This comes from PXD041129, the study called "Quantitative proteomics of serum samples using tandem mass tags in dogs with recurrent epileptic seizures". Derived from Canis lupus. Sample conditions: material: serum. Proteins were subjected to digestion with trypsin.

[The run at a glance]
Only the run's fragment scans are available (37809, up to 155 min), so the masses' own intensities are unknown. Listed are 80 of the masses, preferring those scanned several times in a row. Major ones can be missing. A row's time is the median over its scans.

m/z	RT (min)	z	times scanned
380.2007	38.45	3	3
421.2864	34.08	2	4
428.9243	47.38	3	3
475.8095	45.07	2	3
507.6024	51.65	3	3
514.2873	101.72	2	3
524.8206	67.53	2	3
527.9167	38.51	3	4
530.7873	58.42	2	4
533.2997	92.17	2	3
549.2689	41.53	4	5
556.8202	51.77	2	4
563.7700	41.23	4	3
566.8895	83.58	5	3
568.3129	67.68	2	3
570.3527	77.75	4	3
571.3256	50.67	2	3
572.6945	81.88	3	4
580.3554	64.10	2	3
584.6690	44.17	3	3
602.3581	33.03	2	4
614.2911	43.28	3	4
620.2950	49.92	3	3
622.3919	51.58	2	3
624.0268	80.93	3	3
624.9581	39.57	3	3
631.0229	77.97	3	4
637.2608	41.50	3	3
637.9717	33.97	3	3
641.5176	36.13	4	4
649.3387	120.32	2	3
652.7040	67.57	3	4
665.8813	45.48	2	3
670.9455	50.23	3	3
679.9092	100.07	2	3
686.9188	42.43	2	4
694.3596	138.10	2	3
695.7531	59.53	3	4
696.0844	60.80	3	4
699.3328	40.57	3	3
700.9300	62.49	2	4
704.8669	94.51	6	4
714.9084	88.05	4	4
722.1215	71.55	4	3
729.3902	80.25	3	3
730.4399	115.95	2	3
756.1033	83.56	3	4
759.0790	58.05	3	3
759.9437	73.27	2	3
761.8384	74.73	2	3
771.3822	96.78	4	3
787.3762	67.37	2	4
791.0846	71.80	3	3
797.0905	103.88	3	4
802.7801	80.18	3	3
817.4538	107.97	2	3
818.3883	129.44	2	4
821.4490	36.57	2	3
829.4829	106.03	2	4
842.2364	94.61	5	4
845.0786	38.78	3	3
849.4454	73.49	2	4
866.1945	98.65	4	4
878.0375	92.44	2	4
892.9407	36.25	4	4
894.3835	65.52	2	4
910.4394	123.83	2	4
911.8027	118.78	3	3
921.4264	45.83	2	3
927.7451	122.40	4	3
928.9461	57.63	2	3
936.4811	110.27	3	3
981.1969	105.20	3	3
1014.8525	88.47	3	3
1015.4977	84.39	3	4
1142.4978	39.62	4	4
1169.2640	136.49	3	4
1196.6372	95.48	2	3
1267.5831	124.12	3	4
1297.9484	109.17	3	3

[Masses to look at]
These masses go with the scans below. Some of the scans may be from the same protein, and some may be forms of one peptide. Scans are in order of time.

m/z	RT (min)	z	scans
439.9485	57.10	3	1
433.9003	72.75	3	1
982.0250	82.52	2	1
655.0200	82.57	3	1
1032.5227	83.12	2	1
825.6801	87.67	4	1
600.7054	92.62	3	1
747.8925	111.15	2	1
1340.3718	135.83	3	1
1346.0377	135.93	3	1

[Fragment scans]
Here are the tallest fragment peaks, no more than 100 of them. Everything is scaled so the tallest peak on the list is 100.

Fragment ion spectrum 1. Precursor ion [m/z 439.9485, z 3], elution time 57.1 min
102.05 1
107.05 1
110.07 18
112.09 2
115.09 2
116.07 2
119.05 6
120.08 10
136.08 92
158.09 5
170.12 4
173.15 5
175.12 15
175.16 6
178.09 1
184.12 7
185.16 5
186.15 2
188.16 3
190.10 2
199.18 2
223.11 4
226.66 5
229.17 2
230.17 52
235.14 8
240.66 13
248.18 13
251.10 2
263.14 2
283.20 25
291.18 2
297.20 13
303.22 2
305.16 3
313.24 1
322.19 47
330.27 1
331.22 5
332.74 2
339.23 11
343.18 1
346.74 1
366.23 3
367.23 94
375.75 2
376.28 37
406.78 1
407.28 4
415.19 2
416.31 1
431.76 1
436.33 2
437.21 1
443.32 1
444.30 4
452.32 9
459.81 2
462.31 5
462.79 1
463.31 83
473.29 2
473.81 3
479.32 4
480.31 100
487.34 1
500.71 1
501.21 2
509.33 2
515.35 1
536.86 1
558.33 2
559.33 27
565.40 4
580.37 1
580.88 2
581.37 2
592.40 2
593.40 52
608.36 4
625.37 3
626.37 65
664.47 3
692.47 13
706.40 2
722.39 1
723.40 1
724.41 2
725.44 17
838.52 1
Likeliest peptide: (tmt)-HLLVYSK(tmt) - high, 98%
Annotation: 110.07 immonium H | 136.08 immonium Y | 184.12 b1^2+ | 223.11 internal YS-CO | 230.17 cleaved tag | 235.14 internal VY-CO | 240.66 b2^2+ | 251.10 internal YS | 263.14 internal VY | 297.20 b3^2+ | 339.23 a1 | 346.74 b4^2+ | 367.23 b1 | 376.28 y1 | 452.32 a2 | 463.31 y2 | 480.31 b2 | 565.40 a3 | 593.40 b3 | 608.36 y3-H2O | 626.37 y3 | 664.47 a4 | 692.47 b4 | 725.44 y4 | 838.52 y5

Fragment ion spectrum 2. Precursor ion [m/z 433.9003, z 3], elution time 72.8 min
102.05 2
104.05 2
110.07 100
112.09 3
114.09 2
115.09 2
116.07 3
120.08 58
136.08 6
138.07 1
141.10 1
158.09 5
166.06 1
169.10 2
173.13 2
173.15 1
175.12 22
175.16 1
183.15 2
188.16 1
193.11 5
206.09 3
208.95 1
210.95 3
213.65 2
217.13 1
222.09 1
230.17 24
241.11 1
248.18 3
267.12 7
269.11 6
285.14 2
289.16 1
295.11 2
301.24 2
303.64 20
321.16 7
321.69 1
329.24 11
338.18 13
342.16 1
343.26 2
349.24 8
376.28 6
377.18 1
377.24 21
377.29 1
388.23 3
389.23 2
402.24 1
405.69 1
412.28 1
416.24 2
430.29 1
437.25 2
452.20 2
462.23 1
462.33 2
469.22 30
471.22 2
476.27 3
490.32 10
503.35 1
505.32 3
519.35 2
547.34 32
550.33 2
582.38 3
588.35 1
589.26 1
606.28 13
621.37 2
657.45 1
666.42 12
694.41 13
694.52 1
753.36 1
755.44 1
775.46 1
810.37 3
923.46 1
Likeliest peptide: (tmt)-FLGFHMYR - high, 99%
Annotation: 104.05 immonium M | 110.07 immonium H | 112.09 immonium R-NH3 | 120.08 immonium F | 136.08 immonium Y | 158.09 y1-NH3 | 175.12 y1 | 230.17 cleaved tag | 241.11 internal HM-CO | 267.12 internal MY-CO | 269.11 internal HM | 285.14 internal FH | 295.11 internal MY | 303.64 y4^2+ | 321.16 y2-NH3 | 338.18 y2 | 342.16 internal GFH | 349.24 a1 | 377.24 b1 | 405.69 y6^2+ | 416.24 b5^2+ | 452.20 y3-NH3 | 462.23 y7^2+ | 462.33 a2 | 469.22 y3 | 490.32 b2 | 519.35 a3 | 547.34 b3 | 589.26 y4-NH3 | 606.28 y4 | 666.42 a4 | 694.41 b4 | 753.36 y5 | 810.37 y6 | 923.46 y7

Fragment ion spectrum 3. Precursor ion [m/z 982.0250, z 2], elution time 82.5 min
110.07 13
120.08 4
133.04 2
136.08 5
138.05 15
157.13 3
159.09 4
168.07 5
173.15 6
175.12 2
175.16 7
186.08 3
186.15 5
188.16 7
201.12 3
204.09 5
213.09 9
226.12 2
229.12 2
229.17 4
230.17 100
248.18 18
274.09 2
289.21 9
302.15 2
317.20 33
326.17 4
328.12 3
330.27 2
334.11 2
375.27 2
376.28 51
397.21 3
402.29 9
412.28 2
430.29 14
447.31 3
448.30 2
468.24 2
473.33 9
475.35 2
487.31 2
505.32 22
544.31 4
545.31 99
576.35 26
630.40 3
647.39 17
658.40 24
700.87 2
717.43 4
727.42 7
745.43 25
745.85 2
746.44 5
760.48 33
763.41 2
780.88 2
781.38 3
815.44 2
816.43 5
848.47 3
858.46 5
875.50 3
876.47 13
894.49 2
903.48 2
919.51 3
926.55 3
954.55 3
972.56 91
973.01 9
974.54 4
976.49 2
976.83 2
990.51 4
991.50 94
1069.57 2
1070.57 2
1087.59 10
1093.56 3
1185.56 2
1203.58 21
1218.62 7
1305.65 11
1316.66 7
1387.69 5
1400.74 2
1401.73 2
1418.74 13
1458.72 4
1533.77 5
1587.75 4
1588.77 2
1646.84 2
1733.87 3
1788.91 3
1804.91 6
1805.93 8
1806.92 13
Likeliest peptide: (tmt)-SLDLSMDPDLAAEK(tmt) - high, 99%
Annotation: 201.12 internal LS | 213.09 internal DP | 229.12 internal LD | 230.17 cleaved tag | 289.21 a1 | 317.20 b1 | 326.17 internal PDL | 328.12 internal DPD | 334.11 internal SMD | 376.28 y1 | 397.21 internal PDLA | 402.29 a2 | 412.28 b2-H2O | 430.29 b2 | 468.24 internal PDLAA | 487.31 y2-H2O | 505.32 y2 | 545.31 b3 | 576.35 y3 | 630.40 a4 | 647.39 y4 | 658.40 b4 | 700.87 y11-H2O^2+ | 717.43 a5 | 727.42 b5-H2O | 745.43 b5 | 760.48 y5 | 848.47 a6 | 858.46 b6-H2O | 875.50 y6 | 876.47 b6 | 954.55 y7-H2O | 972.56 y7 | 991.50 b7 | 1069.57 y8-H2O | 1070.57 y8-H2O 13C | 1087.59 y8 | 1185.56 b9-H2O | 1203.58 b9 | 1218.62 y9 | 1305.65 y10 | 1316.66 b10 | 1387.69 b11 | 1400.74 y11-H2O | 1418.74 y11 | 1533.77 y12 | 1646.84 y13

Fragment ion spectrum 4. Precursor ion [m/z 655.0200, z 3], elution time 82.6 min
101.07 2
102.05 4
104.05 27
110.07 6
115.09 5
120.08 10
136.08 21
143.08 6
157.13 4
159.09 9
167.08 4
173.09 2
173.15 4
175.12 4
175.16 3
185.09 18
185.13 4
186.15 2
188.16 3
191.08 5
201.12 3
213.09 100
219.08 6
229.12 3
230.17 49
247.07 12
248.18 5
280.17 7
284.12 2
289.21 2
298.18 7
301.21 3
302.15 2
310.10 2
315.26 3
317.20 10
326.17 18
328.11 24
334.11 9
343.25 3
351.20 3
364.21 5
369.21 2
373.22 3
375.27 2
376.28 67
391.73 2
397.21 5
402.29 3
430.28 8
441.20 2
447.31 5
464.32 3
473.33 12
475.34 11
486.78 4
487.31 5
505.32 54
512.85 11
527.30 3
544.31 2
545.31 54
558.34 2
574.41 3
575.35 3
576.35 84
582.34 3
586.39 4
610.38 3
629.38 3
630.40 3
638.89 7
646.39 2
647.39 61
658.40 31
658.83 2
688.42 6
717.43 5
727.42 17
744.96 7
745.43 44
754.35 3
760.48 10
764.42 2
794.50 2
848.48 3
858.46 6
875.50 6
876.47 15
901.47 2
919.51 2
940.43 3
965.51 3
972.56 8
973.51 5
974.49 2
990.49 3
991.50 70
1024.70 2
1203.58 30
Same neutral mass as scan 3, at another charge and at about the same time. Recurring here: that scan's b9, y1, y2, y3, y4, y5, y6 and y7.
Likeliest peptide: (tmt)-SLDLSMDPDLAAEK(tmt) - high, 99%
Annotation: 102.05 immonium E | 104.05 immonium M | 115.09 internal AA-CO | 143.08 internal AA | 157.13 internal LA-CO | 185.09 internal DP-CO | 185.13 internal LA | 191.08 internal SM-CO | 201.12 internal LS | 213.09 internal DP | 219.08 internal SM | 229.12 internal LD | 230.17 cleaved tag | 247.07 internal MD | 280.17 y3-NH3^2+ | 289.21 a1 | 317.20 b1 | 326.17 internal PDL | 328.11 internal DPD | 334.11 internal SMD | 376.28 y1 | 397.21 internal PDLA | 402.29 a2 | 430.28 b2 | 441.20 internal DPDL | 486.78 y7^2+ | 487.31 y2-H2O | 505.32 y2 | 527.30 b3-H2O | 545.31 b3 | 558.34 y3-H2O | 576.35 y3 | 629.38 y4-H2O | 630.40 a4 | 647.39 y4 | 658.40 b4 | 717.43 a5 | 727.42 b5-H2O | 745.43 b5 | 760.48 y5 | 848.48 a6 | 858.46 b6-H2O | 875.50 y6 | 876.47 b6 | 972.56 y7 | 991.50 b7 | 1203.58 b9

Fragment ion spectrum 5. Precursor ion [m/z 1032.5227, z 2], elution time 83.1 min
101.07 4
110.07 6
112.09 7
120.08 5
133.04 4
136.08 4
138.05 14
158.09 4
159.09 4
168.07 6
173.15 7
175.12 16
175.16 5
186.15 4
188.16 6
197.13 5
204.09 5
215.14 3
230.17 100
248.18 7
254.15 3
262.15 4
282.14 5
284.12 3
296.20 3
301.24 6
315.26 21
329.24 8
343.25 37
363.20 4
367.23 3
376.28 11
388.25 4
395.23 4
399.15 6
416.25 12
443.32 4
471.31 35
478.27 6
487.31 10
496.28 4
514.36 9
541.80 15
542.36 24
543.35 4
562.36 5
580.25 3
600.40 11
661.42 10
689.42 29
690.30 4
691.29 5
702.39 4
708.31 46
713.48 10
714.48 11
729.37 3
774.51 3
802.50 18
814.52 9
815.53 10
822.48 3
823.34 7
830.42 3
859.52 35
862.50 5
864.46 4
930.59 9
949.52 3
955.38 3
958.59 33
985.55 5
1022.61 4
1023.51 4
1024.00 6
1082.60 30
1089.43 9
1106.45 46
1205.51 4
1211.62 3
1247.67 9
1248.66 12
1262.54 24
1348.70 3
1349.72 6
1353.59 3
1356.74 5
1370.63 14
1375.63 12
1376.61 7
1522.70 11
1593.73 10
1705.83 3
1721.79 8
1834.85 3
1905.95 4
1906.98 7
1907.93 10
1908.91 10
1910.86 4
Likeliest peptide: (tmt)-LQAFLGVPGEDQGC(cam)TSR - high, 99%
Annotation: 101.07 immonium Q | 112.09 immonium R-NH3 | 120.08 immonium F | 133.04 immonium C(cam) | 158.09 y1-NH3 | 175.12 y1 | 197.13 internal VP | 230.17 cleaved tag | 254.15 internal GVP | 262.15 y2 | 284.12 internal PGE | 315.26 a1 | 343.25 b1 | 363.20 y3 | 367.23 internal LGVP | 399.15 internal PGED | 443.32 a2 | 471.31 b2 | 514.36 a3 | 580.25 y5 | 661.42 a4 | 689.42 b4 | 690.30 y6-H2O | 691.29 y6-NH3 | 708.31 y6 | 774.51 a5 | 802.50 b5 | 823.34 y7 | 859.52 b6 | 930.59 a7 | 958.59 b7 | 1023.51 prec-H2O^2+ | 1024.00 prec-NH3^2+ | 1089.43 y10-NH3 | 1106.45 y10 | 1205.51 y11 | 1262.54 y12 | 1356.74 b11 | 1375.63 y13 | 1522.70 y14 | 1593.73 y15 | 1721.79 y16

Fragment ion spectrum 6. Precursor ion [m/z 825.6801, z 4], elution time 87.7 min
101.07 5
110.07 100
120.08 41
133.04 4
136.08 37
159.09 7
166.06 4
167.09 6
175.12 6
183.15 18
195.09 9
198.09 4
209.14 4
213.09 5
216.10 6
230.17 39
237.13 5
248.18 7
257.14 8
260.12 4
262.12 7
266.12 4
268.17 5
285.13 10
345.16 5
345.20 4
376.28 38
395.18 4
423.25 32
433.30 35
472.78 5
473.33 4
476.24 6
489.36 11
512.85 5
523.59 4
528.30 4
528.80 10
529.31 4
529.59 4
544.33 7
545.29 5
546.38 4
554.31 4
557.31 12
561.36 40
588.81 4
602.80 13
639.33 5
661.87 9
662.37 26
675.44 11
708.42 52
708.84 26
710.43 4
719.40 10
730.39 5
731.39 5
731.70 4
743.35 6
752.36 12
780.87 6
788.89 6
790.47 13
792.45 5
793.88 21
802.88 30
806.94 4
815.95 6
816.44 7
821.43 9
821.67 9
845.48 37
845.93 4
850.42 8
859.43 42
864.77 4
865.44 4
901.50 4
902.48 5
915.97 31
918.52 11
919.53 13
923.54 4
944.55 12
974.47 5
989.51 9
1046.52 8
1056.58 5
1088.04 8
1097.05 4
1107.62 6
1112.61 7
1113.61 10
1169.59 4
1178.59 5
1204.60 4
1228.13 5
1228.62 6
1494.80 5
Likeliest peptide: (tmt)-MDRPMSGISPDSTLLFNTYVHFQGK(tmt) - high, 99%
Annotation: 101.07 immonium Q | 110.07 immonium H | 120.08 immonium F | 136.08 immonium Y | 198.09 internal NT-H2O | 209.14 internal VH-CO | 213.09 internal PD | 216.10 internal NT | 230.17 cleaved tag | 237.13 internal VH | 257.14 internal HF-CO | 262.12 internal FN | 285.13 internal HF | 376.28 y1 | 423.25 y5^2+ | 433.30 y2 | 472.78 y6^2+ | 476.24 b2 | 544.33 y3-NH3 | 554.31 y7^2+ | 561.36 y3 | 602.80 b9^2+ | 708.42 y4 | 708.84 b11^2+ | 743.35 b12-H2O^2+ | 752.36 b12^2+ | 793.88 b13-H2O^2+ | 802.88 b13^2+ | 821.43 prec-NH3^4+ | 821.67 prec-NH3^4+ 13C | 845.48 y5 | 850.42 b14-H2O^2+ | 859.43 b14^2+ | 864.77 b21^3+ | 915.97 b15^2+ | 944.55 y6 | 989.51 b16^2+ | 1046.52 b17^2+ | 1088.04 b18-H2O^2+ | 1097.05 b18^2+ | 1107.62 y7 | 1169.59 b19-H2O^2+ | 1204.60 b9

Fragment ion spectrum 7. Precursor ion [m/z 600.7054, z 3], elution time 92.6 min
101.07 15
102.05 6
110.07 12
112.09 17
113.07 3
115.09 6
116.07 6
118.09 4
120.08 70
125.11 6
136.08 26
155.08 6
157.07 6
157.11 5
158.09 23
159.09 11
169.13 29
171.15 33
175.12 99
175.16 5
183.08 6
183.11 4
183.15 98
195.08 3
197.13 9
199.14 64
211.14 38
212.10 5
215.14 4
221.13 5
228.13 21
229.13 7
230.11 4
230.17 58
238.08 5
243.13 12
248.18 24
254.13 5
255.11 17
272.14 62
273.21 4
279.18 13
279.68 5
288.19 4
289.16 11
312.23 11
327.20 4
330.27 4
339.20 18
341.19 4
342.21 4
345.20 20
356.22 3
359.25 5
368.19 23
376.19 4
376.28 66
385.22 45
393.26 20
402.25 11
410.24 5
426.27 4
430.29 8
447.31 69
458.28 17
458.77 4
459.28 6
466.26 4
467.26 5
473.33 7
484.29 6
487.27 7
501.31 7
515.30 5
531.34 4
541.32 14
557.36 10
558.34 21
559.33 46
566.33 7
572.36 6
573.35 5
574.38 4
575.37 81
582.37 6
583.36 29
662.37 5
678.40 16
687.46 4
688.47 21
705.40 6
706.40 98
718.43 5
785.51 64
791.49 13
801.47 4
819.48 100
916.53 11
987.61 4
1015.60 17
Likeliest peptide: (tmt)-DLTFLPVPIQAK(tmt) - high, 99%
Annotation: 101.07 immonium Q | 120.08 immonium F | 230.17 cleaved tag | 288.19 y3^2+ | 339.20 internal PIQ | 345.20 b1 | 359.25 y1-NH3 | 376.28 y1 | 393.26 y5^2+ | 430.29 a2 | 447.31 y2 | 458.28 b2 | 531.34 a3 | 541.32 b3-H2O | 557.36 y3-H2O | 558.34 y3-NH3 | 559.33 b3 | 575.37 y3 | 678.40 a4 | 706.40 b4 | 785.51 y5 | 791.49 a5 | 801.47 b5-H2O | 819.48 b5 | 916.53 b6 | 987.61 a7 | 1015.60 b7

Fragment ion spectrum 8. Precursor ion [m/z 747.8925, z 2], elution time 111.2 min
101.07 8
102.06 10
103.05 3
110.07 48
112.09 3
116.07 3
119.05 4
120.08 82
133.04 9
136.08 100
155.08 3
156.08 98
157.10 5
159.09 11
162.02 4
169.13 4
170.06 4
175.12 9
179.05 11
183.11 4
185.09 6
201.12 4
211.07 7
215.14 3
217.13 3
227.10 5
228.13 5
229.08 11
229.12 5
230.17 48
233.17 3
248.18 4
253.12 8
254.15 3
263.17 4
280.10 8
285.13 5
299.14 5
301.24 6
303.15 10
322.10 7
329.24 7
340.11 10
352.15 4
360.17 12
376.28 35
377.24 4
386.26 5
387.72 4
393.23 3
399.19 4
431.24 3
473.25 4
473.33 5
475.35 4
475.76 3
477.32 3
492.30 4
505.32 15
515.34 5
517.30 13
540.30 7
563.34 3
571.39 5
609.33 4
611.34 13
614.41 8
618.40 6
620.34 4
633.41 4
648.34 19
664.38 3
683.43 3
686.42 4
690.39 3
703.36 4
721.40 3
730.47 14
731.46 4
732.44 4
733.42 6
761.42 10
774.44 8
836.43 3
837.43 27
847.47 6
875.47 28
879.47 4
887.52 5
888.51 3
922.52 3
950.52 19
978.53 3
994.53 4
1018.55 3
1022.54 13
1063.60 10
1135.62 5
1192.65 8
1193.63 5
Likeliest peptide: (tmt)-VGMMLNFLGFH - high, 99%
Annotation: 110.07 immonium H | 120.08 immonium F | 156.08 y1 | 230.17 cleaved tag | 285.13 y2-H2O | 301.24 a1 | 303.15 y2 | 329.24 b1 | 360.17 y3 | 386.26 b2 | 473.25 y4 | 517.30 b3 | 620.34 a4 | 648.34 b4 | 761.42 b5 | 847.47 a6 | 875.47 b6 | 994.53 a7 | 1022.54 b7 | 1135.62 b8 | 1192.65 b9

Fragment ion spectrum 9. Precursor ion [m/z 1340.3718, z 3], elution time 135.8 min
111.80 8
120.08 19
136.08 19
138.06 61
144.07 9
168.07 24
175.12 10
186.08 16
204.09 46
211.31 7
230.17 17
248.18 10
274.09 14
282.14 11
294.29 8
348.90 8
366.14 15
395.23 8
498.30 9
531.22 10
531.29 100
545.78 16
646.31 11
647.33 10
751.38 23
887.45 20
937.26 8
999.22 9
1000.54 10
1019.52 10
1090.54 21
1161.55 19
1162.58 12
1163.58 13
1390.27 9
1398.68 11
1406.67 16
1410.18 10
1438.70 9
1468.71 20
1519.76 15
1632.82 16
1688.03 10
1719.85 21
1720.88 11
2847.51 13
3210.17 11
Likeliest peptide: (tmt)-MLSESQNAASGTILSPTTLFGTLASFYLGALDPTASR selected as M+1 - fairly high, 90%
Annotation: 120.08 immonium F | 136.08 immonium Y | 175.12 y1 | 230.17 cleaved tag | 531.29 y5 | 646.31 y6 | 647.33 y12-NH3^2+ | 887.45 y9 | 1000.54 y10 | 1019.52 b7 | 1090.54 b8 | 1161.55 b9 | 1163.58 y11 | 1406.67 b12 | 1468.71 y14 | 1519.76 b13 | 1632.82 b14 | 1719.85 b15 | 1720.88 y34-NH3^2+

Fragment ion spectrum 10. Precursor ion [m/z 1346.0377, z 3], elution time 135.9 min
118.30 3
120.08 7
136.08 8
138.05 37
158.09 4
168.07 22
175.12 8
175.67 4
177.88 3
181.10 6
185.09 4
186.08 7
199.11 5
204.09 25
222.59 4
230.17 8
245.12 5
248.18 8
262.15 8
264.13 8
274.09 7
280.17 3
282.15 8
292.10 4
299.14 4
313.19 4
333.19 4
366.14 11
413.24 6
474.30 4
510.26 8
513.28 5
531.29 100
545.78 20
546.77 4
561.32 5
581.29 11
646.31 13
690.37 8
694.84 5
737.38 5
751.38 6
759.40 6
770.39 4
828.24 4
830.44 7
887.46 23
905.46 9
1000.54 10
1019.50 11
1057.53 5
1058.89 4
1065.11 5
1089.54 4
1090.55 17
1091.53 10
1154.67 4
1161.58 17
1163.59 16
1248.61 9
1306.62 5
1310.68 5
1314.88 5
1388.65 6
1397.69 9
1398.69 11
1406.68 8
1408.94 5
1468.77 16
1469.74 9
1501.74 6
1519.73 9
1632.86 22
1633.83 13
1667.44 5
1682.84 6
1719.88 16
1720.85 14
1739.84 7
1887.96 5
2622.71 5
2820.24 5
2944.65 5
Likeliest peptide: (tmt)-MLSESQNAASGTILSP(ox)TTLFGTLASFYLGALDPTASR selected as M+2 - fairly high, 90%
Annotation: 120.08 immonium F | 136.08 immonium Y | 158.09 y1-NH3 | 175.12 y1 | 181.10 internal PT-H2O | 199.11 internal PT | 230.17 cleaved tag | 245.12 y2-NH3 | 262.15 y2 | 333.19 y3 | 474.30 b2 | 513.28 y5-H2O | 531.29 y5 | 561.32 b3 | 646.31 y6 | 690.37 b4 | 759.40 y7 | 830.44 y8 | 887.46 y9 | 905.46 b6 | 1000.54 y10 | 1019.50 b7 | 1090.55 b8 | 1161.58 b9 | 1163.59 y11 | 1248.61 b10 | 1310.68 y12 | 1388.65 b12-H2O | 1397.69 y13 | 1398.69 y13 13C | 1406.68 b12 | 1468.77 y14 | 1501.74 b13-H2O | 1519.73 b13 | 1632.86 b14 | 1719.88 b15

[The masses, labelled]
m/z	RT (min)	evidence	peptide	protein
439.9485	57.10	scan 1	(tmt)-HLLVYSK(tmt)	AGT
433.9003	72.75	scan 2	(tmt)-FLGFHMYR	AGT
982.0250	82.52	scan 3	(tmt)-SLDLSMDPDLAAEK(tmt)	AGT
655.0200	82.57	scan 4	(tmt)-SLDLSMDPDLAAEK(tmt)	AGT
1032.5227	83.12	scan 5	(tmt)-LQAFLGVPGEDQGC(cam)TSR	AGT
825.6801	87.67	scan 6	(tmt)-MDRPMSGISPDSTLLFNTYVHFQGK(tmt)	AGT
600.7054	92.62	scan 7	(tmt)-DLTFLPVPIQAK(tmt)	AGT
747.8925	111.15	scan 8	(tmt)-VGMMLNFLGFH	AGT
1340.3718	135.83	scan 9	(tmt)-MLSESQNAASGTILSPTTLFGTLASFYLGALDPTASR selected as M+1	AGT
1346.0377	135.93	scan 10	(tmt)-MLSESQNAASGTILSP(ox)TTLFGTLASFYLGALDPTASR selected as M+2	AGT

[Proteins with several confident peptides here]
- Scans 1, 2, 3, 4, 5, 6, 7, 8, 9 and 10: 8 peptides of Angiotensinogen (AGT, A0A8C0NFU3). These scans cover residues 95-101, 117-128, 159-226, 290-303 and 316-340 of its 539 residues.